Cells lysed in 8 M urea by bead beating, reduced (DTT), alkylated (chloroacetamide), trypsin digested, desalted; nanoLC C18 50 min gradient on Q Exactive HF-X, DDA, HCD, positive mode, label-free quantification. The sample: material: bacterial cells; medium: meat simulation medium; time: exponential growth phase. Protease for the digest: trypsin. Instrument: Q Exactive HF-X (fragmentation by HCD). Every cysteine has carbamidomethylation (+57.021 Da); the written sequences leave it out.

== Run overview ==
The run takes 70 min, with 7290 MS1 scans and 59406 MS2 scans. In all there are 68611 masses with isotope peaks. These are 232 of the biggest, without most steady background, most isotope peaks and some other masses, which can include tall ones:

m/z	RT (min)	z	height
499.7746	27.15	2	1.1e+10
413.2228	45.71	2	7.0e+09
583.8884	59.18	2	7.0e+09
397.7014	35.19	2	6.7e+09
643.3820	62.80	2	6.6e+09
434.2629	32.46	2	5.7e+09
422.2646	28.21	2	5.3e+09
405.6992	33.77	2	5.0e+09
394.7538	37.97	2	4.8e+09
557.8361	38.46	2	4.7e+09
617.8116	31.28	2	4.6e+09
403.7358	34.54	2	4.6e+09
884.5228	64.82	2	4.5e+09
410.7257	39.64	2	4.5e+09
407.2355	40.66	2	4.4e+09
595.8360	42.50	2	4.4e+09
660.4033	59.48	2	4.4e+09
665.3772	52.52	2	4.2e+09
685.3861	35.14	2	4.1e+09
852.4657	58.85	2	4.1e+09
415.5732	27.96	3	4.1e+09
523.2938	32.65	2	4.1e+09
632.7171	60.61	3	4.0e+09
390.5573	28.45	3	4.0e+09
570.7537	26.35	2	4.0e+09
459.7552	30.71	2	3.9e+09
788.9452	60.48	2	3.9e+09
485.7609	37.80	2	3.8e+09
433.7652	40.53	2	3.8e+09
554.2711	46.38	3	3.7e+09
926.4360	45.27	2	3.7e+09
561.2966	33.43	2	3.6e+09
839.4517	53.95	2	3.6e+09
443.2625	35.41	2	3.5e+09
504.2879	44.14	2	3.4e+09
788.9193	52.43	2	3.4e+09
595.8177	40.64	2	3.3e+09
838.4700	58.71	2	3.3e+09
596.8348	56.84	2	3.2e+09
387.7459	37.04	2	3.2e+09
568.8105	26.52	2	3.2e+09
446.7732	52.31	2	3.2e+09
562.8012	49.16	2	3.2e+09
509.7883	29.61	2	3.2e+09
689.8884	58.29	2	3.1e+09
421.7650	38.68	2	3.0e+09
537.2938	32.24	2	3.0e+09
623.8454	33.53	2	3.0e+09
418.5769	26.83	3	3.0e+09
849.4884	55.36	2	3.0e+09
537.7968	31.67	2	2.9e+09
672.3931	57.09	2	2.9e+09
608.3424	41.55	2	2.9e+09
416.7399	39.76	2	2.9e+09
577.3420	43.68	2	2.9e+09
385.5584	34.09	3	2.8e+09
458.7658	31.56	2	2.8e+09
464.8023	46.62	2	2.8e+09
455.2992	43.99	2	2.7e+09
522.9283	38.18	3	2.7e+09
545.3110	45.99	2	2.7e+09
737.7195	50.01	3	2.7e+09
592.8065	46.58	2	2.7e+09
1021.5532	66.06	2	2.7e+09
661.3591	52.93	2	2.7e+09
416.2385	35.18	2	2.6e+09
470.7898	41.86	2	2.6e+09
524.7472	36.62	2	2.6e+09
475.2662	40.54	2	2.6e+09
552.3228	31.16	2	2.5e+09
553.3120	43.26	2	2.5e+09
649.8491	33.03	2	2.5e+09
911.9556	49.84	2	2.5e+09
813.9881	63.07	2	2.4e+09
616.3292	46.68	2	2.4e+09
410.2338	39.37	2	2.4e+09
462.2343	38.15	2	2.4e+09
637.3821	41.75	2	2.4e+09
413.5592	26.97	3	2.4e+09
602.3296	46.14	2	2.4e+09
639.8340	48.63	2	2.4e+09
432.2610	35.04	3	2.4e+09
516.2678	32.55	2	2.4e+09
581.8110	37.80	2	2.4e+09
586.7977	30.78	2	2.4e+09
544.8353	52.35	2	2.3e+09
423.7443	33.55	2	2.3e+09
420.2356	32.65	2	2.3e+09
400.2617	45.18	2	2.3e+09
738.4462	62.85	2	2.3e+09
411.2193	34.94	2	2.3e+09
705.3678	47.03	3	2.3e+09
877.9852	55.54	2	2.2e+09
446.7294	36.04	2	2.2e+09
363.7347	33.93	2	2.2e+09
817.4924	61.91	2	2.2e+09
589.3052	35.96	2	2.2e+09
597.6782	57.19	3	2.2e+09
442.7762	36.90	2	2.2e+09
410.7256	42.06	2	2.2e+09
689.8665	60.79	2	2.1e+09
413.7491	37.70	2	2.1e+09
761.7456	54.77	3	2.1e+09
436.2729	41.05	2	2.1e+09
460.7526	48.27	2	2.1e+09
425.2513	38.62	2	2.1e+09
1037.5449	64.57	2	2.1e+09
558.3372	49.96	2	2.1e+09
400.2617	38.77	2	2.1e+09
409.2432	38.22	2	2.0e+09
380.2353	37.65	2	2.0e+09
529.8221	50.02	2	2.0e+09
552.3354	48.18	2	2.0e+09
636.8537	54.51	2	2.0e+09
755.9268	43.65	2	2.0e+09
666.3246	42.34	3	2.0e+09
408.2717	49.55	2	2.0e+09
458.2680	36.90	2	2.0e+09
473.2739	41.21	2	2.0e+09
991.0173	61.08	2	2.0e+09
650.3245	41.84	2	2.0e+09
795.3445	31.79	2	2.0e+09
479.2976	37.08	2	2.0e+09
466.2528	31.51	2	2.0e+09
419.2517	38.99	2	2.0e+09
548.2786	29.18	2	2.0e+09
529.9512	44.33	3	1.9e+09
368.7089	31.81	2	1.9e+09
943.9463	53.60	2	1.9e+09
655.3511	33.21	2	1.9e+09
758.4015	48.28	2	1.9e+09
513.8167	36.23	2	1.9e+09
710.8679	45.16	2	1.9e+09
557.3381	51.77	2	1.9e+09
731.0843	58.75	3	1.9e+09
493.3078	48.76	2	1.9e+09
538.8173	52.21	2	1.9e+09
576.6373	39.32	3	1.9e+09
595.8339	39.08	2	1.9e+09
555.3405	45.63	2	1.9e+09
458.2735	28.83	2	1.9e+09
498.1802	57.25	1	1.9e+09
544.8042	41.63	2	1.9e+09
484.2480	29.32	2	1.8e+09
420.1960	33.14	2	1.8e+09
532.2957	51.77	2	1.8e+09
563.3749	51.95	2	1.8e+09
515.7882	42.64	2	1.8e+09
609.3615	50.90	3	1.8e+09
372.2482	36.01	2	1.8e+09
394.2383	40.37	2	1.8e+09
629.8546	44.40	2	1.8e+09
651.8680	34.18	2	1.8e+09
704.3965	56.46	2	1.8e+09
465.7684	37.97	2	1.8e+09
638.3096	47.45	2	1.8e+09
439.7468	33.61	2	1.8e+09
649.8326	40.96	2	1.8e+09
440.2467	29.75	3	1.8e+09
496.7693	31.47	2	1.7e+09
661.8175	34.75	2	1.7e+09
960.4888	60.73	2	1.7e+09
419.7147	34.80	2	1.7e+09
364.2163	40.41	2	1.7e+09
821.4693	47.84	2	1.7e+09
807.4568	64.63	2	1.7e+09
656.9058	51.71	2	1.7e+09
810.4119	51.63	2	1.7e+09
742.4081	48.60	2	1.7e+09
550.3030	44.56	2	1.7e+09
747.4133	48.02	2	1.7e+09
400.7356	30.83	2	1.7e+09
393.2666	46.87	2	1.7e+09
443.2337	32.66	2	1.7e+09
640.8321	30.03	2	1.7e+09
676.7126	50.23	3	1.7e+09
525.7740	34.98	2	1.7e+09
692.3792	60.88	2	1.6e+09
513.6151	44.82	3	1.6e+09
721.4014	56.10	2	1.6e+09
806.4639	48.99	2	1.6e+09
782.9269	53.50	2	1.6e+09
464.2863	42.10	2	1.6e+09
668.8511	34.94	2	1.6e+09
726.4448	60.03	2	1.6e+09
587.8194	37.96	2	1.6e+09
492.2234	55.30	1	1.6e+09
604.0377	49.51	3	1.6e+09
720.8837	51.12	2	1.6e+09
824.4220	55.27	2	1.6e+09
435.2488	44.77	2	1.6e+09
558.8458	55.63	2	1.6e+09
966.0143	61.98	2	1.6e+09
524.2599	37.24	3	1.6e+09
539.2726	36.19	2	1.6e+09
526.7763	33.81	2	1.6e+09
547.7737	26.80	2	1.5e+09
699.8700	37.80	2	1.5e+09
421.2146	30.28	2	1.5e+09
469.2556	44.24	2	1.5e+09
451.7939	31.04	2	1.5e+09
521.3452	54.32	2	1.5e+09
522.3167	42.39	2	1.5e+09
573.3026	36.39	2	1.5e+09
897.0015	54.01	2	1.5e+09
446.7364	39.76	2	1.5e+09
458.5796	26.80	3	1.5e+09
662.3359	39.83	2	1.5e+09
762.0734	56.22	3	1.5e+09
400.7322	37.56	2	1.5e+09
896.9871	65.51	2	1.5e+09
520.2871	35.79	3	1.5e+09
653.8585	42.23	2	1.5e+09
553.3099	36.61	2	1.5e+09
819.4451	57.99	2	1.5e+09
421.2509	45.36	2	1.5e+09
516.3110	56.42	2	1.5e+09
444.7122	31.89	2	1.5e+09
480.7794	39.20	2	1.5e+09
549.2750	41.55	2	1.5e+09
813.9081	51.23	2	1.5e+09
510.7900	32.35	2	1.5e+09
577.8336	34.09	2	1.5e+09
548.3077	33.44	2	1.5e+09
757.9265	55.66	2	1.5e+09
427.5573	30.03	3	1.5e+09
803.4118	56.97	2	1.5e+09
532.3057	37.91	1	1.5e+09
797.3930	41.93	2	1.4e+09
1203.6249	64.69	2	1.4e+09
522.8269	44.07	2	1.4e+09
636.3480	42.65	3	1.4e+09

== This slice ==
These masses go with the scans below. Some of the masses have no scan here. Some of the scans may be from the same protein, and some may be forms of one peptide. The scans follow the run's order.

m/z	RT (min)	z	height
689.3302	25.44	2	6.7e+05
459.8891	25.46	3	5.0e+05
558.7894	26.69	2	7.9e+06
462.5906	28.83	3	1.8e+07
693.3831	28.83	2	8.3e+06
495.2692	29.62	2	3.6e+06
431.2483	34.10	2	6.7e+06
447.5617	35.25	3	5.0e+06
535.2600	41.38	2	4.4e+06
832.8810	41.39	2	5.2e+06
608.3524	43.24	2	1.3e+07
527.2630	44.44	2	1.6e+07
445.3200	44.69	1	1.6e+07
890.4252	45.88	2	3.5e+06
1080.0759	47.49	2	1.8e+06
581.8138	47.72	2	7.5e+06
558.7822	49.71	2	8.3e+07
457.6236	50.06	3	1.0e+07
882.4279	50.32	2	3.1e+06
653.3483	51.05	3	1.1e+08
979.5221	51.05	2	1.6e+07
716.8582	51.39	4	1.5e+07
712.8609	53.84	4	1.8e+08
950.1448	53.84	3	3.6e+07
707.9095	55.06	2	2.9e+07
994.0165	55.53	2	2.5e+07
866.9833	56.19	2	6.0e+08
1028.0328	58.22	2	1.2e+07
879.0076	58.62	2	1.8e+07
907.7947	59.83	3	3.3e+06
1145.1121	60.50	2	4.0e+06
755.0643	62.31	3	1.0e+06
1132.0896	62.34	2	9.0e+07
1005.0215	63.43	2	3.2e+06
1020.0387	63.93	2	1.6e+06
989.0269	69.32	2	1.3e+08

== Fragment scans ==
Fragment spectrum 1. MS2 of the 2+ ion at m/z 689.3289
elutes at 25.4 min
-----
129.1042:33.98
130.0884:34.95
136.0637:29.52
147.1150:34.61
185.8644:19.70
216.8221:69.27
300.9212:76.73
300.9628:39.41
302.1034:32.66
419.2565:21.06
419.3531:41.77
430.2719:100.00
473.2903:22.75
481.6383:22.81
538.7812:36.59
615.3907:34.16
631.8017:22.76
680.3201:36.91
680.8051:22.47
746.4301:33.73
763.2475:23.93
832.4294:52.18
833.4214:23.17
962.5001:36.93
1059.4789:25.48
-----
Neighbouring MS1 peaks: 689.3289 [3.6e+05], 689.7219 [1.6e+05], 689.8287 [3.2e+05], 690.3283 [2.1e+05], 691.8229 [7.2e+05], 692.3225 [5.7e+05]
Sequence: DGENSEMGKPSVK
Est. probability: 95%
Assigned peaks: y1-H2O+ at 129.1042, y1-NH3+ at 130.0884, y1+ at 147.1150, b3+ at 302.1034, y4+ at 430.2719, y10++ at 538.7812, y6+ at 615.3907, y12++ at 631.8017, p-H2O++ at 680.3201, p-NH3++ at 680.8051, y7+ at 746.4301, y9+ at 962.5001

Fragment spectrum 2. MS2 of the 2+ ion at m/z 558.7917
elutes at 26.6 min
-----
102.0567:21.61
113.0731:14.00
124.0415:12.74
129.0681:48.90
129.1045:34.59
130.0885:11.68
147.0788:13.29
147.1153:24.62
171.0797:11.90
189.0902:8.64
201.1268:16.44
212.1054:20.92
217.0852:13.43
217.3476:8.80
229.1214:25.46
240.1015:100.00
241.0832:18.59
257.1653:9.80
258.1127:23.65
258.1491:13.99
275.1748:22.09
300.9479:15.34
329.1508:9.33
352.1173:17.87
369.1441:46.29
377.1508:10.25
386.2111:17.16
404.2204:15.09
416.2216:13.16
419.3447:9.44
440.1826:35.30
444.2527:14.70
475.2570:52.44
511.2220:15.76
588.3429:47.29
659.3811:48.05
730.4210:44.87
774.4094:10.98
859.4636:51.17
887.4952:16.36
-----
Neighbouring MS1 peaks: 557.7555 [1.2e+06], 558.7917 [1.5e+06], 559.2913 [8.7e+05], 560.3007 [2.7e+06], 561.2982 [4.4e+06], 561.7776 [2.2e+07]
Sequence: EQEAALAEQK
Est. probability: 90%
Assigned peaks: a1+ at 102.0567, y1-H2O+ at 129.1045, y1-NH3+ at 130.0885, y1+ at 147.1153, b2-H2O+ at 240.1015, b2-NH3+ at 241.0832, y2-H2O+ at 257.1653, b2+ at 258.1127, y2-NH3+ at 258.1491, y2+ at 275.1748, int. QEA at 329.1508, b3-H2O+ at 369.1441, y3-H2O+ at 386.2111, y3+ at 404.2204, b4-H2O+ at 440.1826, y4+ at 475.2570, b5-H2O+ at 511.2220, y5+ at 588.3429, y6+ at 659.3811, y7+ at 730.4210, y8+ at 859.4636

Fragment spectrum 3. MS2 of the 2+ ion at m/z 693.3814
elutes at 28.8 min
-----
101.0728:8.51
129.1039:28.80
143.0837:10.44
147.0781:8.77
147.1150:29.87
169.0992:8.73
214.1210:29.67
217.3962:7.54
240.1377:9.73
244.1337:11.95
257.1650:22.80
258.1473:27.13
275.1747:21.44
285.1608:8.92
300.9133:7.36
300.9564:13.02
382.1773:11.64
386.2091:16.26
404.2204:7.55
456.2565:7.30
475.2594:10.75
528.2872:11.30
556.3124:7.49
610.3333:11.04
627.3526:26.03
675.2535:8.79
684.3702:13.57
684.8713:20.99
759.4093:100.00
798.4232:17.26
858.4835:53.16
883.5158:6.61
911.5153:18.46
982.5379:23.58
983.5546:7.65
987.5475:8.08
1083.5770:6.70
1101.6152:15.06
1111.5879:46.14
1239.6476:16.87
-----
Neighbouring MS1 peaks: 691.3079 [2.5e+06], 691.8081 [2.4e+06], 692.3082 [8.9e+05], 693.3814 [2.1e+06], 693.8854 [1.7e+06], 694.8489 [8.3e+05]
Against scan 2, this peptide measures about 269.18 Da heavier. Shared peaks include that scan's y1+, y2+, y3+ and y4+.
Sequence: LREQEAALAEQK
Est. probability: 90%
Assigned peaks: imm. Q at 101.0728, y1-H2O+ at 129.1039, y1+ at 147.1150, y2-H2O+ at 257.1650, y2-NH3+ at 258.1473, y2+ at 275.1747, y3-H2O+ at 386.2091, y3+ at 404.2204, b8++ at 456.2565, y4+ at 475.2594, p-H2O++ at 684.3702, p-NH3++ at 684.8713, b7+ at 798.4232, a8+ at 883.5158, b8+ at 911.5153, b9+ at 982.5379, b10+ at 1111.5879, b11+ at 1239.6476

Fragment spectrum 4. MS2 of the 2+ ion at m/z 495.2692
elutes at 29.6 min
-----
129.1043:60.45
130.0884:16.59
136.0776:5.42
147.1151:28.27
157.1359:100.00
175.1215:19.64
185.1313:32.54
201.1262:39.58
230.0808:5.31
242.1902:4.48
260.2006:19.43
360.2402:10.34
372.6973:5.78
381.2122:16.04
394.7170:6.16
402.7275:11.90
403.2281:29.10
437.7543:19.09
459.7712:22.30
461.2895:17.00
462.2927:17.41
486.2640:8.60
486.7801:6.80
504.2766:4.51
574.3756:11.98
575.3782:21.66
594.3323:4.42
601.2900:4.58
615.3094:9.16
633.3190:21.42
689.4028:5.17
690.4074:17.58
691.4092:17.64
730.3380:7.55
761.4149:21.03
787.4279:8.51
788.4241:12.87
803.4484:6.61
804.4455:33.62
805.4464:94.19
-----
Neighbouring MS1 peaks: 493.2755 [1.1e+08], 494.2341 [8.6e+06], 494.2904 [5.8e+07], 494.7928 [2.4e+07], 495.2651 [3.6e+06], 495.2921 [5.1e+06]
Sequence: DLKEDEIK
Est. probability: 99%
Assigned peaks: y1-H2O+ at 129.1043, y1-NH3+ at 130.0884, y1+ at 147.1151, a2+ at 201.1262, y2-H2O+ at 242.1902, y2+ at 260.2006, y6-NH3++ at 372.6973, y6++ at 381.2122, y7++ at 437.7543, b4+ at 486.2640, y4+ at 504.2766, b5+ at 601.2900, y5-H2O+ at 615.3094, y5+ at 633.3190, b6+ at 730.3380, y6+ at 761.4149

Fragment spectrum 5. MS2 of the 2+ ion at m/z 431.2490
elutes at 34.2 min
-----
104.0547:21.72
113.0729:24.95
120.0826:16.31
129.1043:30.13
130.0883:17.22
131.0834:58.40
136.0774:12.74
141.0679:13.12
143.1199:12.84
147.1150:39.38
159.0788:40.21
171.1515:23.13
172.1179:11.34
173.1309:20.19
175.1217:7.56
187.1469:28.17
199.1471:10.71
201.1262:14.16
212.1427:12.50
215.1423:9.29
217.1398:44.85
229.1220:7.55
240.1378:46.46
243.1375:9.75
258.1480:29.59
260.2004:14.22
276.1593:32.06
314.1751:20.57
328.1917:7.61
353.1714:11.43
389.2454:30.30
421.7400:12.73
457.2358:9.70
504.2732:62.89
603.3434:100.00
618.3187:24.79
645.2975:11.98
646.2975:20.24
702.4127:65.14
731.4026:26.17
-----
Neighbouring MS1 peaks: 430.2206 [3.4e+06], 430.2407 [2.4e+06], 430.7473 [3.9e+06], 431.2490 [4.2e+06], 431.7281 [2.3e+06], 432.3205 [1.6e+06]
Sequence: GTVVDIEK picked at isotope +1
Est. probability: 99%
Assigned peaks: y1-H2O+ at 129.1043, y1-NH3+ at 130.0883, a2+ at 131.0834, b2-H2O+ at 141.0679, y1+ at 147.1150, b2+ at 159.0788, int. VV-CO at 171.1515, int. TV-CO at 173.1309, int. VV at 199.1471, int. TV at 201.1262, int. IE-CO at 215.1423, int. DI at 229.1220, b3-H2O+ at 240.1378, int. IE at 243.1375, b3+ at 258.1480, y2+ at 276.1593, int. VVD at 314.1751, int. VDI at 328.1917, y3+ at 389.2454, p-H2O++ at 421.7400, int. VDIE at 457.2358, y4+ at 504.2732, y5+ at 603.3434, y6+ at 702.4127

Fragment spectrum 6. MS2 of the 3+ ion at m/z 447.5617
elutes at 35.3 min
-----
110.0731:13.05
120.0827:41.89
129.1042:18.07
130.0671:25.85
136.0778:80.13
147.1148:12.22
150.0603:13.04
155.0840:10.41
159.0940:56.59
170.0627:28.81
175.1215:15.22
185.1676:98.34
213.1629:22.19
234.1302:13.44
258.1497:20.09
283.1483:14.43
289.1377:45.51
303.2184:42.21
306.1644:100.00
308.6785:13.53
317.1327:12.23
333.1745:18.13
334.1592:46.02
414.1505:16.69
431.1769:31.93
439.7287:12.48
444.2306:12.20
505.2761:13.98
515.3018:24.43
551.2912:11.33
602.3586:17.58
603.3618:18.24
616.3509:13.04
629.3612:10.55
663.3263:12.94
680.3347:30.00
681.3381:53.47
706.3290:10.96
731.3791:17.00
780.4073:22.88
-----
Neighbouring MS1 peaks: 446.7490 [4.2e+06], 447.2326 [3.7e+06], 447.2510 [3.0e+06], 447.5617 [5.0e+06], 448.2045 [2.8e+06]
Sequence: [Gln->pyro-Glu]-QGYGSVHHVAFR
Est. probability: 90%
Assigned peaks: imm. H at 110.0731, imm. F at 120.0827, imm. Y at 136.0778, y1+ at 175.1215, y9++ at 505.2761, y5+ at 629.3612

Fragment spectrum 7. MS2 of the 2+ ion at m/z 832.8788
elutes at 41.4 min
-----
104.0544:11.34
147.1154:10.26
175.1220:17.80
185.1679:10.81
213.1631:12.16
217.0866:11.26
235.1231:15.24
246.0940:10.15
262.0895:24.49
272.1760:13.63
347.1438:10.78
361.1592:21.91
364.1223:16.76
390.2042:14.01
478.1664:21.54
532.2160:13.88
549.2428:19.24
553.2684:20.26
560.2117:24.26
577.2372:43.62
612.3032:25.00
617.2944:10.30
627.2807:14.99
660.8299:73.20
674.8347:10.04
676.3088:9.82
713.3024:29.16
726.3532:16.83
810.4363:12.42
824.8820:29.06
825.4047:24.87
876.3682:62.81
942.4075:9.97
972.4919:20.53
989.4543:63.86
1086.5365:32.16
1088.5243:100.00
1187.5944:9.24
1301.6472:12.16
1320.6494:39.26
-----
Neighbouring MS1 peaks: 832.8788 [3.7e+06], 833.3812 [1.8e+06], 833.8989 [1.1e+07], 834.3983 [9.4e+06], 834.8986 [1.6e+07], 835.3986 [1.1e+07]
Sequence: SEM[Oxidation]NVVIYCYNEK
Est. probability: 99%
Assigned peaks: imm. M at 104.0544, y1+ at 147.1154, int. VI-CO at 185.1679, int. VI at 213.1631, b2+ at 217.0866, int. M[Oxidation]N at 262.0895, int. M[Oxidation]NV at 361.1592, b3+ at 364.1223, y3+ at 390.2042, b4+ at 478.1664, a5+ at 549.2428, y4+ at 553.2684, b5-NH3+ at 560.2117, b5+ at 577.2372, b6-CH4SO+ at 612.3032, b6+ at 676.3088, y5+ at 713.3024, y6+ at 876.3682, y7+ at 989.4543, y8+ at 1088.5243, y9+ at 1187.5944, y10+ at 1301.6472

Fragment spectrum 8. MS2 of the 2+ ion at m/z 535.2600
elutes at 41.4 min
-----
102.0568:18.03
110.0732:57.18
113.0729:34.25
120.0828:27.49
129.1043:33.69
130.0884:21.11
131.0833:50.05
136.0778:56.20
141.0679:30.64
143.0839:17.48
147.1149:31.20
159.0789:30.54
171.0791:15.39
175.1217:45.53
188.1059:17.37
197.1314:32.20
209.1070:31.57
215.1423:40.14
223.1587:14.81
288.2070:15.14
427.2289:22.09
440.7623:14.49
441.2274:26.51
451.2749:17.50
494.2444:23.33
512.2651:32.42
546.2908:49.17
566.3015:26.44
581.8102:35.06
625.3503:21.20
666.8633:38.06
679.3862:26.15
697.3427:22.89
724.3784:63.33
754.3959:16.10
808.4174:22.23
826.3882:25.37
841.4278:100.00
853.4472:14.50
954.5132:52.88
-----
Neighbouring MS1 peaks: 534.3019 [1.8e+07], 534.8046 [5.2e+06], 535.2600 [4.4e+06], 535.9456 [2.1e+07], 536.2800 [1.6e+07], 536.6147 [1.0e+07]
Sequence: M[Oxidation]NELDLYR
Est. probability: 99%
Assigned peaks: imm. E at 102.0568, imm. Y at 136.0778, y1+ at 175.1217, y3+ at 451.2749, y4+ at 566.3015, y5+ at 679.3862
Probably mixed in: GTDGLAHISELAHER (3+, m/z 535.95): b2+ at 159.0789, y3+ at 441.2274, y4+ at 512.2651, y5+ at 625.3503, y6+ at 754.3959, y7+ at 841.4278, y8+ at 954.5132

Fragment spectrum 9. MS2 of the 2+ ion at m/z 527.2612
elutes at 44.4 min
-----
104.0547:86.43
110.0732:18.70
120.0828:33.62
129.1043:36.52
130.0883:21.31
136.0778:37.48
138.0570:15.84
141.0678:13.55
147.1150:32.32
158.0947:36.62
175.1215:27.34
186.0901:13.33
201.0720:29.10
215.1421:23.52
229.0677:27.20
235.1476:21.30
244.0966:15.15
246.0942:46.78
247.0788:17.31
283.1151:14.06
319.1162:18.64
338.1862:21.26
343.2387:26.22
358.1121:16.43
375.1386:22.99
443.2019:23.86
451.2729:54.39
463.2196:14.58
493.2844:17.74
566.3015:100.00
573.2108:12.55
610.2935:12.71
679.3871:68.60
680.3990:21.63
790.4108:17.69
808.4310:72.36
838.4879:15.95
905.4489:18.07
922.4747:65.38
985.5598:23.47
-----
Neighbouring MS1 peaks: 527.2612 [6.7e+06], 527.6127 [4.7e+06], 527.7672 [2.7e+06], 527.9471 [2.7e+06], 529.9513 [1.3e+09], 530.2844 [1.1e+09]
Compared with scan 8, the neutral mass is about 16.00 Da lighter. The peaks in common include that scan's y1+, y3+, y4+ and y5+.
Sequence: MNELDLYR
Est. probability: 99%
Assigned peaks: imm. M at 104.0547, imm. Y at 136.0778, y1-NH3+ at 158.0947, y1+ at 175.1215, b2-NH3+ at 229.0677, int. NE at 244.0966, b2+ at 246.0942, y2+ at 338.1862, b3-NH3+ at 358.1121, b3+ at 375.1386, y3+ at 451.2729, y4+ at 566.3015, y5+ at 679.3871, y6+ at 808.4310, y7-NH3+ at 905.4489, y7+ at 922.4747

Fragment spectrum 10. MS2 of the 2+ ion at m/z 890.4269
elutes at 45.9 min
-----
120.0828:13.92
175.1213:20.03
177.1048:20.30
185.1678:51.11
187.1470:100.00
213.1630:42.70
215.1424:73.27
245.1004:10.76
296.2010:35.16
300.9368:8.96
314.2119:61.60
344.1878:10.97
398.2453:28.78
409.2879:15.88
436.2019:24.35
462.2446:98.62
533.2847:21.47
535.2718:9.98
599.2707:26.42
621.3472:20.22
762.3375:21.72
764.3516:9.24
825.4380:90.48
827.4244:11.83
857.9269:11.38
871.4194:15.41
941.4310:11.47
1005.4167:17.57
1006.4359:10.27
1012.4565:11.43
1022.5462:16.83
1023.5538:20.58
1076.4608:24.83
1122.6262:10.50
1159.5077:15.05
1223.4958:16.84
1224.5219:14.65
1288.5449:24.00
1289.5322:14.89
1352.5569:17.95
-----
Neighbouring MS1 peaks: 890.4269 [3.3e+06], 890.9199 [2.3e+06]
Sequence: SGSDM[Oxidation]YVSLDIGTSTTK picked at isotope +2
Est. probability: 55%
Also possible: another sequence or form (45%)
Assigned peaks: y10+ at 1022.5462, y10+ isotope at 1023.5538

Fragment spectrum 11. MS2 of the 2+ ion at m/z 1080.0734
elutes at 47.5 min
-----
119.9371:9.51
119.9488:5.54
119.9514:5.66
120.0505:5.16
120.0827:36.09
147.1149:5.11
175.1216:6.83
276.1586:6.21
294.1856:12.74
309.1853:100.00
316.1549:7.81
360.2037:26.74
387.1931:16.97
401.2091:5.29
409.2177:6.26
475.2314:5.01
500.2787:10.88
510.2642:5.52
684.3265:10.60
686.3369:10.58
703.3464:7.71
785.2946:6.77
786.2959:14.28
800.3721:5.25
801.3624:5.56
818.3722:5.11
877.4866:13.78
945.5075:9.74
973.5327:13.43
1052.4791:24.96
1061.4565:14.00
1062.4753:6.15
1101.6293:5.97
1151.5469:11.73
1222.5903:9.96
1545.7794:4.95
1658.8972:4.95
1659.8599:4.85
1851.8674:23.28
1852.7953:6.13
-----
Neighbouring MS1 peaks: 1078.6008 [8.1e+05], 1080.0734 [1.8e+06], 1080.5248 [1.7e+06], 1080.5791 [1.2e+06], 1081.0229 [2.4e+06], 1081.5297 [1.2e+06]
Sequence: VTDAILDDDVKPESIATVEK picked at isotope +1
Est. probability: 90%
Assigned peaks: y1+ at 147.1149, y2+ at 276.1586, b3+ at 316.1549, b4+ at 387.1931, b5+ at 500.2787, y9+ at 973.5327, y10+ at 1101.6293, y14+ at 1545.7794

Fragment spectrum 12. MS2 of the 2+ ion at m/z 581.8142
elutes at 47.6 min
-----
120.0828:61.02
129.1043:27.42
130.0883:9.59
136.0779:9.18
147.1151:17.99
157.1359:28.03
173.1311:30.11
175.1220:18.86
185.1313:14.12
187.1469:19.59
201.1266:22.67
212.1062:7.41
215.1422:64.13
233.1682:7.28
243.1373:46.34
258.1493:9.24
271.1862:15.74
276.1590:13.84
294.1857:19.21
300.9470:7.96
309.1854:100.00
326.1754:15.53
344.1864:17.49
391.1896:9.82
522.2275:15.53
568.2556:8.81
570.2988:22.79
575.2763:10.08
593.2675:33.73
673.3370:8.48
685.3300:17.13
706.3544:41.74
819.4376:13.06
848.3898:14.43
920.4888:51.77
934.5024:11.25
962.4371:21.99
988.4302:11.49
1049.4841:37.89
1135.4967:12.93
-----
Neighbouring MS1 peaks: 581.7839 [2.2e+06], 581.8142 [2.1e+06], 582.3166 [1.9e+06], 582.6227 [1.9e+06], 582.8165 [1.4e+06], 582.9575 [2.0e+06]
Sequence: IETILAMDEK
Est. probability: 99%
Assigned peaks: y1-H2O+ at 129.1043, y1-NH3+ at 130.0883, y1+ at 147.1151, a2+ at 215.1422, b2+ at 243.1373, y2-H2O+ at 258.1493, y2+ at 276.1590, b3-H2O+ at 326.1754, b3+ at 344.1864, y3+ at 391.1896, y4+ at 522.2275, y5+ at 593.2675, y6+ at 706.3544, y7+ at 819.4376, y8+ at 920.4888
Probably mixed in: LSNYDFEFK (2+, m/z 581.78): b2+ at 201.1266, y2+ at 294.1857, y4+ at 570.2988, y5+ at 685.3300, y6+ at 848.3898, y7+ at 962.4371

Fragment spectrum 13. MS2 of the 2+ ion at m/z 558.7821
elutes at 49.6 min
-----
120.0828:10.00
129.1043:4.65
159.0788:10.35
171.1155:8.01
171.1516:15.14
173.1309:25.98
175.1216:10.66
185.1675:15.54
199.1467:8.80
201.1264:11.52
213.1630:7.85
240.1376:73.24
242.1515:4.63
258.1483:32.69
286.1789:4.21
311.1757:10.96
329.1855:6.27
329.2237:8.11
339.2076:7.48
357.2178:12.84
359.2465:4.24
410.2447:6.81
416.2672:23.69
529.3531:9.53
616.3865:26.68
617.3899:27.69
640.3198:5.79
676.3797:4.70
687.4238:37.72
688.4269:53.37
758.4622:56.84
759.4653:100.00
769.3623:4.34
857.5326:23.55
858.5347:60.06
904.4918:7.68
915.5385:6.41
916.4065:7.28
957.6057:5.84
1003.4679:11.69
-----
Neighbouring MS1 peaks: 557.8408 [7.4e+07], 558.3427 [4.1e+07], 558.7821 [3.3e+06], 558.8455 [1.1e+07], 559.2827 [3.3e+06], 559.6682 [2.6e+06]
Sequence: ISFESCVFK
Est. probability: 90%
Assigned peaks: imm. F at 120.0828, y1-H2O+ at 129.1043, a2+ at 173.1309, b2+ at 201.1264, y5+ at 640.3198, y6+ at 769.3623, y8+ at 1003.4679
Probably mixed in: ASVVAASLGALR (2+, m/z 557.84): b2+ at 159.0788, y1+ at 175.1216, b3+ at 258.1483, b4+ at 357.2178, y3+ at 359.2465, y4+ at 416.2672, y5+ at 529.3531, y6+ at 616.3865, y7+ at 687.4238, y8+ at 758.4622, y9+ at 857.5326

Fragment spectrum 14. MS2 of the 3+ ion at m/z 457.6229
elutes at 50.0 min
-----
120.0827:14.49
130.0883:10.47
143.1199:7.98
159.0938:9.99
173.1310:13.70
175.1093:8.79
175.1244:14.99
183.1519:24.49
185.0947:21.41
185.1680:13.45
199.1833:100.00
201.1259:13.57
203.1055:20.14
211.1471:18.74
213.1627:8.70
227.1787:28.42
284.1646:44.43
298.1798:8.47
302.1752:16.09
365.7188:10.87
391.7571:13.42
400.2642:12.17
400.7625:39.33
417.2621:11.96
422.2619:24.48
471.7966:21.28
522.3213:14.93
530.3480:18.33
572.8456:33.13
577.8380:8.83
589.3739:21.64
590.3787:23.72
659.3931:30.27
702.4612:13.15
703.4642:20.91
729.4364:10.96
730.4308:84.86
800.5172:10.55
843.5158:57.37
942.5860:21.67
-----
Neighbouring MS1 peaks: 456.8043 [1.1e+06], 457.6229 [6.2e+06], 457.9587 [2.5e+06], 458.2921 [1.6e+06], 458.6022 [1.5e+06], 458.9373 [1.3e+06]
Sequence: LLTTVIAEINKR
Est. probability: 99%
Assigned peaks: int. TV-CO at 173.1310, int. TT-CO at 175.1093, int. TT-H2O at 185.0947, int. VI-CO at 185.1680, a2+ at 199.1833, int. TV at 201.1259, int. TT at 203.1055, int. VI at 213.1627, b2+ at 227.1787, int. TTV-H2O at 284.1646, int. TTV at 302.1752, y6++ at 365.7188, y3+ at 417.2621, y7++ at 422.2619, y8++ at 471.7966, y9++ at 522.3213, y4+ at 530.3480, y10++ at 572.8456, y5+ at 659.3931, y6+ at 730.4308, y7+ at 843.5158, y8+ at 942.5860

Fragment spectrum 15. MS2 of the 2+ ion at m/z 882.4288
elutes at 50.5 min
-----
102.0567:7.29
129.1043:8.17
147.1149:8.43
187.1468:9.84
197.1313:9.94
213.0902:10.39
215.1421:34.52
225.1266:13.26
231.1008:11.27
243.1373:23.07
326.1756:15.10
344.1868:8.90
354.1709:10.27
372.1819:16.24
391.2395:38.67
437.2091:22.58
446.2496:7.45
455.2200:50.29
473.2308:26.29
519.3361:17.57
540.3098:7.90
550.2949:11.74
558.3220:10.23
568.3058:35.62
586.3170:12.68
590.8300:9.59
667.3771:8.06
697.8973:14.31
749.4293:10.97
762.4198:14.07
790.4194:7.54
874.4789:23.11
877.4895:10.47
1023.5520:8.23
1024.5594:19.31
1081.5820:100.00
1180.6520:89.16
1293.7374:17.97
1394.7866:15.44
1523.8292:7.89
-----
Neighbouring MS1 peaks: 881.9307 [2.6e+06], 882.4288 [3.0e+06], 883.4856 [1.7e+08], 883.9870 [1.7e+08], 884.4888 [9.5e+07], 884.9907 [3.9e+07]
Sequence: SGSDMYVSLDIGTSTTK picked at isotope +2
Est. probability: 40%
Also possible: another sequence or form (60%)
Assigned peaks: y1+ at 147.1149

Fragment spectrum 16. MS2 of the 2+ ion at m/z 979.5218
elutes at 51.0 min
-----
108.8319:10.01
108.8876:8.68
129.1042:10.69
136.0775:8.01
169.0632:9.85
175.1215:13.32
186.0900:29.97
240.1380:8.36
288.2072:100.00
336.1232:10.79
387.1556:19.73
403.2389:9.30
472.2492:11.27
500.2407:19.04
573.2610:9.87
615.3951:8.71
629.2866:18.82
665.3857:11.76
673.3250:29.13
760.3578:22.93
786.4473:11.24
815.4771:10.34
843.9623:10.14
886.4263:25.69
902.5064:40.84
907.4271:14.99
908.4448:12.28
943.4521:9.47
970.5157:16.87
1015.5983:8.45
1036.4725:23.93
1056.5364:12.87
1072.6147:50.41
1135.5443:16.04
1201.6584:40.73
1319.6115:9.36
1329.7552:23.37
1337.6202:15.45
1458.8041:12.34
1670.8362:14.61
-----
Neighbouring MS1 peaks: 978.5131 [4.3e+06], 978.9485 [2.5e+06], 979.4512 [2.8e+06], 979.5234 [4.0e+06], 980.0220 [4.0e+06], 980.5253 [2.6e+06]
Sequence: AAEDLEKEGISAEVIDLR
Est. probability: 99%
Assigned peaks: y1+ at 175.1215, y2+ at 288.2072, b4+ at 387.1556, y3+ at 403.2389, a5+ at 472.2492, b5+ at 500.2407, y5+ at 615.3951, b6+ at 629.2866, y12++ at 665.3857, y14++ at 786.4473, y7+ at 815.4771, y15++ at 843.9623, b8+ at 886.4263, y8+ at 902.5064, b9+ at 943.4521, p-H2O++ at 970.5157, y9+ at 1015.5983, b10+ at 1056.5364, y10+ at 1072.6147, y11+ at 1201.6584, y12+ at 1329.7552, y13+ at 1458.8041, b16+ at 1670.8362

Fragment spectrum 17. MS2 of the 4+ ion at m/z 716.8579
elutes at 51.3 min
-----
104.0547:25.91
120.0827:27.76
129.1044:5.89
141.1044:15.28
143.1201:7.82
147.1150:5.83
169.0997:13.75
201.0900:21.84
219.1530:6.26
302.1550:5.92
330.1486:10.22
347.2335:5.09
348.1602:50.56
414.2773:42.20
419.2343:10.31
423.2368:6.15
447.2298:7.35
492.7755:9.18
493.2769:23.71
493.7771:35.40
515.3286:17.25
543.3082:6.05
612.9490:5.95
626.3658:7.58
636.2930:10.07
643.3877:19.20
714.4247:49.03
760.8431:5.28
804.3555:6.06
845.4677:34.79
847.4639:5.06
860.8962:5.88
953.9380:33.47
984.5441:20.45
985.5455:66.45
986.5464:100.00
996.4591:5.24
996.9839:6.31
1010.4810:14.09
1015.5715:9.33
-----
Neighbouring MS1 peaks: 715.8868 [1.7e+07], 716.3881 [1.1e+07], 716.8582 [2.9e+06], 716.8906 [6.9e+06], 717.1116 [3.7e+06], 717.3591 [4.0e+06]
Sequence: APFGGGVHTPEM[Oxidation]HADSLEGLMAQTPGLK
Est. probability: 90%
Assigned peaks: imm. M at 104.0547, imm. F at 120.0827, y1-H2O+ at 129.1044, a2+ at 141.1044, y1+ at 147.1150, b2+ at 169.0997, int. PFG at 302.1550, y4+ at 414.2773, y8++ at 423.2368, y5+ at 515.3286, y6-NH3+ at 626.3658, b19+++ at 636.2930, y6+ at 643.3877, y7+ at 714.4247, b15++ at 760.8431, b16++ at 804.3555, y8+ at 845.4677, b17++ at 860.8962, b19++ at 953.9380, b20++ at 1010.4810, y10+ at 1015.5715

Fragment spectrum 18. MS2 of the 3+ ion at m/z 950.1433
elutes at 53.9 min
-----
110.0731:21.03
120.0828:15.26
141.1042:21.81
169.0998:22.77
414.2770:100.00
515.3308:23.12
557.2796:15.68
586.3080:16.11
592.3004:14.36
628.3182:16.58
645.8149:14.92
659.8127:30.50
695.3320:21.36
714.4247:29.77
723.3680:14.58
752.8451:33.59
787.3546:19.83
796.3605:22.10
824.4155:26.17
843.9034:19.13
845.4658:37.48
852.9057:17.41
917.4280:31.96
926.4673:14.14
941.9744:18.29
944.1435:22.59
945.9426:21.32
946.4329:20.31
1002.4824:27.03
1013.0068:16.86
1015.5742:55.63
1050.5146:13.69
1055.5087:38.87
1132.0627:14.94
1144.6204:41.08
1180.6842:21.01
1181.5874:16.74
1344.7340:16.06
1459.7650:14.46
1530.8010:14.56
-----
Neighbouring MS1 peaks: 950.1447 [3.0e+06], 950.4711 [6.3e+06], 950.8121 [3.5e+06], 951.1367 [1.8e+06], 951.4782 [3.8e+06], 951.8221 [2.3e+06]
Against scan 17, this peptide measures about 15.99 Da lighter. Shared peaks include scan 17's b2+, y4+, y5+, y7+, y8+ and y10+. Moved by the same mass, divided by the ion's charge: scan 17's b15++ to 752.8451, b16++ to 796.3605, b17++ to 852.9057, b19++ to 945.9426, b20++ to 1002.4824.
Sequence: APFGGGVHTPEMHADSLEGLMAQTPGLK
Est. probability: 99%
Assigned peaks: imm. H at 110.0731, imm. F at 120.0828, a2+ at 141.1042, b2+ at 169.0998, y4+ at 414.2770, y5+ at 515.3308, b7+ at 586.3080, b13++ at 659.8127, b14++ at 695.3320, y7+ at 714.4247, b8+ at 723.3680, b15++ at 752.8451, b16-H2O++ at 787.3546, b16++ at 796.3605, b9+ at 824.4155, b17-H2O++ at 843.9034, y8+ at 845.4658, b17++ at 852.9057, b18++ at 917.4280, y27+++ at 926.4673, p-H2O+++ at 944.1435, b19++ at 945.9426, b20++ at 1002.4824, y19++ at 1013.0068, y10+ at 1015.5742, b11+ at 1050.5146, y21++ at 1132.0627, y11+ at 1144.6204, y22++ at 1181.5874, y13+ at 1344.7340, y14+ at 1459.7650, y15+ at 1530.8010

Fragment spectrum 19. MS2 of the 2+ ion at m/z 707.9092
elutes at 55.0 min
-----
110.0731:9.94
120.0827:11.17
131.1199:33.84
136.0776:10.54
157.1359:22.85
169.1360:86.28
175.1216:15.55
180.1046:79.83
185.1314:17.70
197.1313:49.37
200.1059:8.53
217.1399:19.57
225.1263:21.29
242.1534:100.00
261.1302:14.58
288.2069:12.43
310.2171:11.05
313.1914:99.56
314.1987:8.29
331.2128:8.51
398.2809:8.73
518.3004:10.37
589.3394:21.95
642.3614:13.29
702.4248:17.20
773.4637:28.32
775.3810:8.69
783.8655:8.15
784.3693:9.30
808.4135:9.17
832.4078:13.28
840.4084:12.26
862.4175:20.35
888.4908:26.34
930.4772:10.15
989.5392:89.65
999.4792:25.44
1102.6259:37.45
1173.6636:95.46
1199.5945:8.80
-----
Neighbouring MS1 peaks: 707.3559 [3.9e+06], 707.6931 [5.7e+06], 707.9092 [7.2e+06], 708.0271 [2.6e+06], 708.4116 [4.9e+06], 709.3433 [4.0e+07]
Sequence: IQAITDALATELR
Est. probability: 99%
Assigned peaks: int. AI-CO at 157.1359, y1+ at 175.1216, int. AI at 185.1314, int. QA at 200.1059, b2-NH3+ at 225.1263, b2+ at 242.1534, y2+ at 288.2069, b3+ at 313.1914, y4+ at 518.3004, y5+ at 589.3394, y12-H2O++ at 642.3614, y6+ at 702.4248, y7+ at 773.4637, y8+ at 888.4908, y9+ at 989.5392, y10+ at 1102.6259, y11+ at 1173.6636

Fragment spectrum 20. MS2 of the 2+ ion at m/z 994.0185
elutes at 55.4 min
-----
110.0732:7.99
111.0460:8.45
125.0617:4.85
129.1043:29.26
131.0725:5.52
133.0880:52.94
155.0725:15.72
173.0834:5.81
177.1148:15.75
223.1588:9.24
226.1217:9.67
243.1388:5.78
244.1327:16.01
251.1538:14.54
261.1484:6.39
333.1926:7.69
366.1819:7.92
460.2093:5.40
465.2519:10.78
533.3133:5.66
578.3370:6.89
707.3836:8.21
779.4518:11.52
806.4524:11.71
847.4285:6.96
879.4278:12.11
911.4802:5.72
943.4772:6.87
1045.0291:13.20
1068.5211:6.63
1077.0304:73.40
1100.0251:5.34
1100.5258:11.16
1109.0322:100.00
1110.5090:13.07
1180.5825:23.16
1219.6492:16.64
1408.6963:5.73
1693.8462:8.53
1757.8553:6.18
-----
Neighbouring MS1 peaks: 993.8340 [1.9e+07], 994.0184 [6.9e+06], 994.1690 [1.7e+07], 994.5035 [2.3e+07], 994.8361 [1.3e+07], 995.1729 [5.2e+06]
Sequence: HLDVIEVPYVEDATMVR picked at isotope +1
Est. probability: 85%
Also possible: another sequence or form (15%)
Assigned peaks: imm. H at 110.0732, a2+ at 223.1588, b2+ at 251.1538, b3+ at 366.1819, b4+ at 465.2519, b5+ at 578.3370, b6+ at 707.3836, b7+ at 806.4524, y10+ at 1180.5825, y12+ at 1408.6963

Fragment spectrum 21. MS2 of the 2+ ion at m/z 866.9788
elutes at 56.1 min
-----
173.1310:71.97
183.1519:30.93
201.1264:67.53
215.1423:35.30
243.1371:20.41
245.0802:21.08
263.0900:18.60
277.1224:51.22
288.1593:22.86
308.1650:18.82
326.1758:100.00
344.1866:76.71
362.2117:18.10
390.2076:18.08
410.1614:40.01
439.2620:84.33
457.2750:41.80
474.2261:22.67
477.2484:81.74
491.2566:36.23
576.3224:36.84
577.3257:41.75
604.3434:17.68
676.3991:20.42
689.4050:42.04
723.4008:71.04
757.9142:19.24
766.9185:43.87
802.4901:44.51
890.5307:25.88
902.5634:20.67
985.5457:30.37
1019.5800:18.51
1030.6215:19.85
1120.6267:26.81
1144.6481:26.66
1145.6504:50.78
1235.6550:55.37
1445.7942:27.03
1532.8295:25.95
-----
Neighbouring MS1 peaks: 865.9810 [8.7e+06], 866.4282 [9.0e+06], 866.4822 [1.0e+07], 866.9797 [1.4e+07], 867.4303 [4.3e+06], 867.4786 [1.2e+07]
Sequence: TVSPIDTETLVTSIEK
Est. probability: 99%
Assigned peaks: a2+ at 173.1310, b2+ at 201.1264, b3+ at 288.1593, int. PID at 326.1758, int. ETL at 344.1866, y5+ at 577.3257, y6+ at 676.3991, y13++ at 723.4008, y14-H2O++ at 757.9142, y14++ at 766.9185, y8+ at 890.5307, y9+ at 1019.5800, y10+ at 1120.6267, y11+ at 1235.6550, y13+ at 1445.7942, y14+ at 1532.8295
Probably mixed in: LSASDIDQVILVGGSTR (2+, m/z 865.98): b5+ at 474.2261, y5+ at 477.2484, y6+ at 576.3224, y7+ at 689.4050, y8+ at 802.4901, y11+ at 1144.6481

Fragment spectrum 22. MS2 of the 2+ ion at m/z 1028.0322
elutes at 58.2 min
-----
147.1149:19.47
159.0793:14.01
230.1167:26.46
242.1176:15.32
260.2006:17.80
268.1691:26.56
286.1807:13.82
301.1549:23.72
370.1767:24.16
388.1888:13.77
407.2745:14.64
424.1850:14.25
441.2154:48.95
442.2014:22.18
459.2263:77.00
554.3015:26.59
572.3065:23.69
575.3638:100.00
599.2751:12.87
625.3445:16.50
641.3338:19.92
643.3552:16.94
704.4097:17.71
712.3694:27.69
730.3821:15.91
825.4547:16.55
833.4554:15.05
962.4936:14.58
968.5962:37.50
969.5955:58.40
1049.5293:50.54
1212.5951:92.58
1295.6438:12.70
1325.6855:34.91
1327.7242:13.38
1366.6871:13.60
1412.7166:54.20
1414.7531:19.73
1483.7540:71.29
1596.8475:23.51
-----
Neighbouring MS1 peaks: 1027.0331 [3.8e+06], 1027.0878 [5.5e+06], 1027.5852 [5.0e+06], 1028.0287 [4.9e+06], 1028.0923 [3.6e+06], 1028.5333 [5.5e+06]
Sequence: SATQAIASLYSEEEPAFLK
Est. probability: 99%
Assigned peaks: y1+ at 147.1149, b2+ at 159.0793, int. TQ at 230.1167, b3-H2O+ at 242.1176, y2+ at 260.2006, int. ATQ at 301.1549, b4-H2O+ at 370.1767, b4+ at 388.1888, y3+ at 407.2745, b5-H2O+ at 441.2154, b5-NH3+ at 442.2014, b5+ at 459.2263, b6-H2O+ at 554.3015, b6+ at 572.3065, y5+ at 575.3638, b7-H2O+ at 625.3445, b7+ at 643.3552, y6+ at 704.4097, b8-H2O+ at 712.3694, b8+ at 730.3821, b9-H2O+ at 825.4547, y7+ at 833.4554, y8+ at 962.4936, y9+ at 1049.5293, y10+ at 1212.5951, y11+ at 1325.6855, y12+ at 1412.7166, y13+ at 1483.7540, y14+ at 1596.8475

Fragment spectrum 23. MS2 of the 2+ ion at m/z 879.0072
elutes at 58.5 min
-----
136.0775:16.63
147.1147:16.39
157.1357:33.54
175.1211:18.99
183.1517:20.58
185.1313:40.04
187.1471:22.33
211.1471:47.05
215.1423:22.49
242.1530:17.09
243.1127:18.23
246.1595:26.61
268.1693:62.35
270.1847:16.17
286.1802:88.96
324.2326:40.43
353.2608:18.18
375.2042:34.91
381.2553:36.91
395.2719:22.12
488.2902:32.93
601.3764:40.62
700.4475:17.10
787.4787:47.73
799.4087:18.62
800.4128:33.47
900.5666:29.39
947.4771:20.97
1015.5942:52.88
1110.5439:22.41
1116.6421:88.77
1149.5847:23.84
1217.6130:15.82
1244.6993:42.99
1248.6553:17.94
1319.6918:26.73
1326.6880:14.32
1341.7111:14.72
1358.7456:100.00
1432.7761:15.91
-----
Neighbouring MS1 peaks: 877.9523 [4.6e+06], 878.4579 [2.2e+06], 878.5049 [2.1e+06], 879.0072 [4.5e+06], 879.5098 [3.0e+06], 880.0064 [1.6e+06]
Sequence: ALTINQTDLSVIIEAR
Est. probability: 99%
Assigned peaks: a2+ at 157.1357, y1+ at 175.1211, b2+ at 185.1313, int. LT-CO at 187.1471, int. LT at 215.1423, int. NQ at 243.1127, y2+ at 246.1595, b3-H2O+ at 268.1693, b3+ at 286.1802, y3+ at 375.2042, b4-H2O+ at 381.2553, y4+ at 488.2902, y5+ at 601.3764, y6+ at 700.4475, y7+ at 787.4787, y8+ at 900.5666, y9+ at 1015.5942, y10+ at 1116.6421, y11+ at 1244.6993, y12-NH3+ at 1341.7111, y12+ at 1358.7456

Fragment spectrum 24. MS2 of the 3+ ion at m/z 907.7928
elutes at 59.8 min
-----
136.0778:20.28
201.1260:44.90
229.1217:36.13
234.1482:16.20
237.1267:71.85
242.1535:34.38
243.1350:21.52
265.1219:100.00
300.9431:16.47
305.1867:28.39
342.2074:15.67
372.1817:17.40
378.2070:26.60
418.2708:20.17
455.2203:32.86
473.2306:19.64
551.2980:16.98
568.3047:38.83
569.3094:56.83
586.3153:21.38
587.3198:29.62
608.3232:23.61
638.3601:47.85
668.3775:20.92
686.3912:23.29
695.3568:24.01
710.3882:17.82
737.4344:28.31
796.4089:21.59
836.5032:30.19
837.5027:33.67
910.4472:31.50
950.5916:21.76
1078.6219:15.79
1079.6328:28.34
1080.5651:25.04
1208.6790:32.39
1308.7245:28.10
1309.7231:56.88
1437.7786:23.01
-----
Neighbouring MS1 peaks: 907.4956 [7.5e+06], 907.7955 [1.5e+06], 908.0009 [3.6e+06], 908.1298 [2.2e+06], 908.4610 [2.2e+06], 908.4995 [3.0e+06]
Sequence: EVLEEWINHIQSYGLNTSGYVNR
Est. probability: 90%
Assigned peaks: imm. Y at 136.0778, a2+ at 201.1260, b2+ at 229.1217, b3+ at 342.2074, y4+ at 551.2980, y5+ at 608.3232, y6+ at 695.3568, y7+ at 796.4089, y8+ at 910.4472, y10+ at 1080.5651
Probably mixed in: TYLQTEEIVVGYIASK (2+, m/z 907.49): y2+ at 234.1482, b2+ at 265.1219, y3+ at 305.1867, b3+ at 378.2070, y4+ at 418.2708, y6+ at 638.3601, y7+ at 737.4344, y8+ at 836.5032, y10+ at 1078.6219, y12+ at 1308.7245

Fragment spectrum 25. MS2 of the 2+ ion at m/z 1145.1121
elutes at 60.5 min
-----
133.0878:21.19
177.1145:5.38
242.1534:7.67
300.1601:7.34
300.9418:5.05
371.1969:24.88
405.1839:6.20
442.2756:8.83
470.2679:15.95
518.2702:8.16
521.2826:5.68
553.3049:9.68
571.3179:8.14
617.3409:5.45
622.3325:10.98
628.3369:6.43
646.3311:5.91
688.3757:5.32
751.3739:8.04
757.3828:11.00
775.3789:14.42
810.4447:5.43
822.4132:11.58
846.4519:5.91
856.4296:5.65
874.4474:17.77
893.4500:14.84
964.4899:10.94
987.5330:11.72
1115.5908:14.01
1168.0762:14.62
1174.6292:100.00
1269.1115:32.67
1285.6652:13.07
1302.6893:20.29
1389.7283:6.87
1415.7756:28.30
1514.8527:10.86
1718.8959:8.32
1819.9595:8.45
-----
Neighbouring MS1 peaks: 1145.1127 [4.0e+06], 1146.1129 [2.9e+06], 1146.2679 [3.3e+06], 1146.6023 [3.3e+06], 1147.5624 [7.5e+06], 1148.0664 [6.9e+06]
Sequence: AGLEVTGM[Oxidation]VLQPLAAAETCLTK
Est. probability: 99%
Assigned peaks: b3+ at 242.1534, int. GLE at 300.1601, b4+ at 371.1969, int. VTGM[Oxidation] at 405.1839, a5+ at 442.2756, b5+ at 470.2679, y4+ at 521.2826, b6-H2O+ at 553.3049, b6+ at 571.3179, y5+ at 622.3325, b7+ at 628.3369, y6+ at 751.3739, b8+ at 775.3789, b9-CH4SO+ at 810.4447, y7+ at 822.4132, a9+ at 846.4519, b9-H2O+ at 856.4296, b9+ at 874.4474, y8+ at 893.4500, y9+ at 964.4899, b10+ at 987.5330, b11+ at 1115.5908, y11+ at 1174.6292, y12-NH3+ at 1285.6652, y12+ at 1302.6893, y13+ at 1415.7756, y14+ at 1514.8527, y16+ at 1718.8959, y17+ at 1819.9595

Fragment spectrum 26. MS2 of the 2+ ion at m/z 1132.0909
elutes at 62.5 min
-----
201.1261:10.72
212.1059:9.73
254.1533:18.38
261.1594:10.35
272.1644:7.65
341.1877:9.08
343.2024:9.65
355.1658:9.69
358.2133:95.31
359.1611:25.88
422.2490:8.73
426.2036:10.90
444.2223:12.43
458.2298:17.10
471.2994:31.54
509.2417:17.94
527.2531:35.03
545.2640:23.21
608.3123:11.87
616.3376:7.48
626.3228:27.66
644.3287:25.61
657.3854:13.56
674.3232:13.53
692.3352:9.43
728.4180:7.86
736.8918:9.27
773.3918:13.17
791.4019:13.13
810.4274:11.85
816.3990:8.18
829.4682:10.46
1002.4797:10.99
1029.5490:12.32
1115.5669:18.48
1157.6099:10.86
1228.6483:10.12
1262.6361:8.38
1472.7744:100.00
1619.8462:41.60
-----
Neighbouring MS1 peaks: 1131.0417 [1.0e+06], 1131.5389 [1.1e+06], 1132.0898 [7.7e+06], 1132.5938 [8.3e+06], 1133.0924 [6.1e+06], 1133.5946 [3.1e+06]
Sequence: VTAADSVFPFAQAETAWLPNK
Est. probability: 99%
Assigned peaks: b2+ at 201.1261, int. PN at 212.1059, b3-H2O+ at 254.1533, y2+ at 261.1594, b3+ at 272.1644, y3-NH3+ at 341.1877, b4+ at 343.2024, y3+ at 358.2133, int. TAAD at 359.1611, b5+ at 458.2298, y4+ at 471.2994, b6-H2O+ at 527.2531, b6+ at 545.2640, a7+ at 616.3376, b7-H2O+ at 626.3228, b7+ at 644.3287, y5+ at 657.3854, y6+ at 728.4180, y13++ at 736.8918, b8-H2O+ at 773.3918, b8+ at 791.4019, y14++ at 810.4274, y7+ at 829.4682, y9+ at 1029.5490, y10+ at 1157.6099, y11+ at 1228.6483, y13+ at 1472.7744, y14+ at 1619.8462

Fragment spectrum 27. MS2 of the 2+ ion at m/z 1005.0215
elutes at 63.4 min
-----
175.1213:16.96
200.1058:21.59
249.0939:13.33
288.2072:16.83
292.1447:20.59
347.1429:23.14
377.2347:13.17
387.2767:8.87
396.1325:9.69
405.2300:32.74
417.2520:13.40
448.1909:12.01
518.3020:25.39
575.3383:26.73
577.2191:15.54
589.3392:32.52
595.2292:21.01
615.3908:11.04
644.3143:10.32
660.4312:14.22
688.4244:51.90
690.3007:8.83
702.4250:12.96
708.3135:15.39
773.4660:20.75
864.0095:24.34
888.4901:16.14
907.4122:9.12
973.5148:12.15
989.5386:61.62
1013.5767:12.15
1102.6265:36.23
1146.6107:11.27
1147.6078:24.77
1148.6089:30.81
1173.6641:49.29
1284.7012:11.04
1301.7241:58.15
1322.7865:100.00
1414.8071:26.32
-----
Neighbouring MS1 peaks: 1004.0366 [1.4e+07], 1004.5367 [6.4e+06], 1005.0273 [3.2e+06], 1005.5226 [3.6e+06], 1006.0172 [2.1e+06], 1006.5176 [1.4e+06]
Against scan 19, the neutral mass is about 594.22 Da heavier. Recurring here: scan 19's y4+, y5+, y6+, y7+, y8+, y9+, y10+ and y11+. Shifted by that mass: that scan's b3+ to 907.4122 (b8+ here).
Sequence: AQM[Oxidation]TM[Oxidation]IQAITDALATELR
Est. probability: 99%
Assigned peaks: y1+ at 175.1213, b2+ at 200.1058, int. M[Oxidation]T at 249.0939, y2+ at 288.2072, b3+ at 347.1429, int. M[Oxidation]TM[Oxidation] at 396.1325, y3+ at 417.2520, b4+ at 448.1909, y4+ at 518.3020, b5-H2O+ at 577.2191, y5+ at 589.3392, b5+ at 595.2292, b6-CH4SO+ at 644.3143, b6-H2O+ at 690.3007, y6+ at 702.4250, b6+ at 708.3135, y7+ at 773.4660, y8+ at 888.4901, b8+ at 907.4122, y9+ at 989.5386, y10+ at 1102.6265, y11+ at 1173.6641, y12-NH3+ at 1284.7012, y12+ at 1301.7241, y13+ at 1414.8071

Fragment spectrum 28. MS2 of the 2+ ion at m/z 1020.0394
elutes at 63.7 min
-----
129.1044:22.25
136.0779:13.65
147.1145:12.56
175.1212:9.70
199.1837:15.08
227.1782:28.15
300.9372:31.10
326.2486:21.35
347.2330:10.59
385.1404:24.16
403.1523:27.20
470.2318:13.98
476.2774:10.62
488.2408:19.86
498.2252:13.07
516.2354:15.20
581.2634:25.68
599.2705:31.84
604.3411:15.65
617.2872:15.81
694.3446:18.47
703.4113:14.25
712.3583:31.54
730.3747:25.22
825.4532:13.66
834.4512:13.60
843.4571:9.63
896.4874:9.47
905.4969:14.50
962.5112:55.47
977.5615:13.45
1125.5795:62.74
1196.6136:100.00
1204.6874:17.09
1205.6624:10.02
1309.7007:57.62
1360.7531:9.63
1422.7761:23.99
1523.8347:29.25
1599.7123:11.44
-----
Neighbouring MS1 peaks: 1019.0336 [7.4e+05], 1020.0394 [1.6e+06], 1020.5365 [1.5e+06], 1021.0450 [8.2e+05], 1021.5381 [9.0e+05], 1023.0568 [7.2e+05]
Sequence: EGTDITLIAYGAMVQESLK
Est. probability: 99%
Assigned peaks: y1-H2O+ at 129.1044, imm. Y at 136.0779, y1+ at 147.1145, int. LI-CO at 199.1837, int. LI at 227.1782, y3+ at 347.2330, b4-H2O+ at 385.1404, b4+ at 403.1523, y4+ at 476.2774, a5+ at 488.2408, b5-H2O+ at 498.2252, b5+ at 516.2354, b6-H2O+ at 599.2705, y5+ at 604.3411, b6+ at 617.2872, y6+ at 703.4113, b7-H2O+ at 712.3583, b7+ at 730.3747, b8-H2O+ at 825.4532, y7+ at 834.4512, b8+ at 843.4571, b9-H2O+ at 896.4874, y8+ at 905.4969, y9+ at 962.5112, y10+ at 1125.5795, y11+ at 1196.6136, y12+ at 1309.7007, y13+ at 1422.7761, y14+ at 1523.8347

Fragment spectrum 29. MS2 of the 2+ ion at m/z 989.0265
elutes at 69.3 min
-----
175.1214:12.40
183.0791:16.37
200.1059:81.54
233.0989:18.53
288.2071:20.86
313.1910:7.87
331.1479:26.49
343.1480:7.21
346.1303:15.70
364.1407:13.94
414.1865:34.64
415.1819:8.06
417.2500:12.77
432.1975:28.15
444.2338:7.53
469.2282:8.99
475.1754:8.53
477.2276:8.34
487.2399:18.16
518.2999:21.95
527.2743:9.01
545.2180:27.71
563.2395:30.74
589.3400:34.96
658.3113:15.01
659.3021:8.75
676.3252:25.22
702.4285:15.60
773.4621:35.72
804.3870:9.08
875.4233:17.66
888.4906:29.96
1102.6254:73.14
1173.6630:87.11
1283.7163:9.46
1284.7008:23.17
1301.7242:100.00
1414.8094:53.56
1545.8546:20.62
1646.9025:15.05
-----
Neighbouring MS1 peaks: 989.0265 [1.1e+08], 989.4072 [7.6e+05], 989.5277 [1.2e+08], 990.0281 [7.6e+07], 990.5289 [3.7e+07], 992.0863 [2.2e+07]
Compared with scan 27, the neutral mass is about 31.99 Da lighter. Shared peaks include scan 27's y5+, y6+, y7+, y8+, y10+, y11+, y12+ and y13+. Moved by the same mass: that scan's b5+ to 563.2395, b6+ to 676.3252, b8+ to 875.4233.
Sequence: AQMTMIQAITDALATELR
Est. probability: 99%
Assigned peaks: y1+ at 175.1214, b2-NH3+ at 183.0791, b2+ at 200.1059, int. MT at 233.0989, y2+ at 288.2071, int. IQA at 313.1910, b3+ at 331.1479, int. MTM-H2O at 346.1303, int. MTM at 364.1407, b4-H2O+ at 414.1865, y3+ at 417.2500, b4+ at 432.1975, int. MIQA at 444.2338, int. MTMI at 477.2276, y4+ at 518.2999, b5+ at 563.2395, y5+ at 589.3400, b6-H2O+ at 658.3113, b6-NH3+ at 659.3021, b6+ at 676.3252, y6+ at 702.4285, y7+ at 773.4621, b7+ at 804.3870, b8+ at 875.4233, y8+ at 888.4906, y10+ at 1102.6254, y11+ at 1173.6630, y12-H2O+ at 1283.7163, y12-NH3+ at 1284.7008, y12+ at 1301.7242, y13+ at 1414.8094, y14+ at 1545.8546, y15+ at 1646.9025

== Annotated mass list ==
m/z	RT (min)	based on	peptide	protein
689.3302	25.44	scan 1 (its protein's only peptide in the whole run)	DGENSEMGKPSVK	Malate transporter (A0A1D2LY35) (rests on one peptide)
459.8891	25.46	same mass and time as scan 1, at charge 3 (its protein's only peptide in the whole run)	DGENSEMGKPSVK	Malate transporter (A0A1D2LY35) (rests on one peptide)
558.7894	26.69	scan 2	EQEAALAEQK	MapZ extracellular domain-containing protein (A0A2X0QWI5)
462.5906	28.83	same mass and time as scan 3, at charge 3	LREQEAALAEQK	MapZ extracellular domain-containing protein (A0A2X0QWI5)
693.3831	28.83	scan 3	LREQEAALAEQK	MapZ extracellular domain-containing protein (A0A2X0QWI5)
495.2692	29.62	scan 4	DLKEDEIK	MapZ extracellular domain-containing protein (A0A2X0QWI5)
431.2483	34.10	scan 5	GTVVDIEK picked at isotope +1	ftsA
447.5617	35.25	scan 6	[Gln->pyro-Glu]-QGYGSVHHVAFR	mhqA
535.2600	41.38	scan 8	M[Oxidation]NELDLYR	MarR family transcriptional regulator (A0A1D2LNZ8)
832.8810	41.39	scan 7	SEM[Oxidation]NVVIYCYNEK	MarR family transcriptional regulator (A0A1D2LNZ8)
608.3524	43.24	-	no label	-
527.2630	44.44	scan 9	MNELDLYR	MarR family transcriptional regulator (A0A1D2LNZ8)
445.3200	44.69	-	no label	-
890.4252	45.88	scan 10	SGSDM[Oxidation]YVSLDIGTSTTK picked at isotope +2 (uncertain)	ftsA, if the peptide is right
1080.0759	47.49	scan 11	VTDAILDDDVKPESIATVEK picked at isotope +1	MapZ extracellular domain-containing protein (A0A2X0QWI5)
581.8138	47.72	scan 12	IETILAMDEK	MapZ extracellular domain-containing protein (A0A2X0QWI5)
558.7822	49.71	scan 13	ISFESCVFK	ftsA
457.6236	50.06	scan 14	LLTTVIAEINKR	GNAT family N-acetyltransferase (A0A1D2LNK5)
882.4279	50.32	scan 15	SGSDMYVSLDIGTSTTK picked at isotope +2 (only a guess)	ftsA, if the peptide is right
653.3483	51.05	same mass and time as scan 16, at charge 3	AAEDLEKEGISAEVIDLR	pdhB
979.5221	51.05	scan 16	AAEDLEKEGISAEVIDLR	pdhB
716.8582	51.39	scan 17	APFGGGVHTPEM[Oxidation]HADSLEGLMAQTPGLK	pdhB
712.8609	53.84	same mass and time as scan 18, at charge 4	APFGGGVHTPEMHADSLEGLMAQTPGLK	pdhB
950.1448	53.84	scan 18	APFGGGVHTPEMHADSLEGLMAQTPGLK	pdhB
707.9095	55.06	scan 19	IQAITDALATELR	pdhB
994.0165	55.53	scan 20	HLDVIEVPYVEDATMVR picked at isotope +1	hisS
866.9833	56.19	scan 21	TVSPIDTETLVTSIEK	pdhB
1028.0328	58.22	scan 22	SATQAIASLYSEEEPAFLK	MapZ extracellular domain-containing protein (A0A2X0QWI5)
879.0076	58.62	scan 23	ALTINQTDLSVIIEAR	ftsA
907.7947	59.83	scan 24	EVLEEWINHIQSYGLNTSGYVNR	mhqA
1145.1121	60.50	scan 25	AGLEVTGM[Oxidation]VLQPLAAAETCLTK	ftsA
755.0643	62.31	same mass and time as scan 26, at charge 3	VTAADSVFPFAQAETAWLPNK	pdhB
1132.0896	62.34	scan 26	VTAADSVFPFAQAETAWLPNK	pdhB
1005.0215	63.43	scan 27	AQM[Oxidation]TM[Oxidation]IQAITDALATELR	pdhB
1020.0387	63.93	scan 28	EGTDITLIAYGAMVQESLK	pdhB
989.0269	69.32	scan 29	AQMTMIQAITDALATELR	pdhB

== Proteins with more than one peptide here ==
- Scans 2, 3, 4, 11, 12 and 22: 6 peptides of MapZ extracellular domain-containing protein (BTBSAS_10020, A0A2X0QWI5). These scans cover residues 69-87, 89-96, 148-167, 245-254 and 266-277 of its 380 residues.
- Scans 5, 13, 23 and 25: 4 peptides of Cell division protein FtsA (ftsA, A0A1D2LTL3). These scans cover residues 45-52, 126-134, 176-197 and 283-298 of its 419 residues. Scans 10 and 15 may belong here too.
- Scans 6 and 24: 2 peptides of Hydroquinone-specific extradiol dioxygenase (mhqA, A0A2X0RZK8). These scans cover residues 217-228 and 233-255 of its 325 residues.
- Scans 7, 8 and 9: 2 peptides of MarR family transcriptional regulator (CNY62_07660, A0A1D2LNZ8). These scans cover residues 1-8 and 19-31 of its 86 residues.
- Scans 16, 17, 18, 19, 21, 26, 27, 28 and 29: 7 peptides of Alpha-ketoacid dehydrogenase subunit beta (pdhB, A0A1D2LSI4). These scans cover residues 2-19, 117-144, 201-253 and 292-312 of its 325 residues.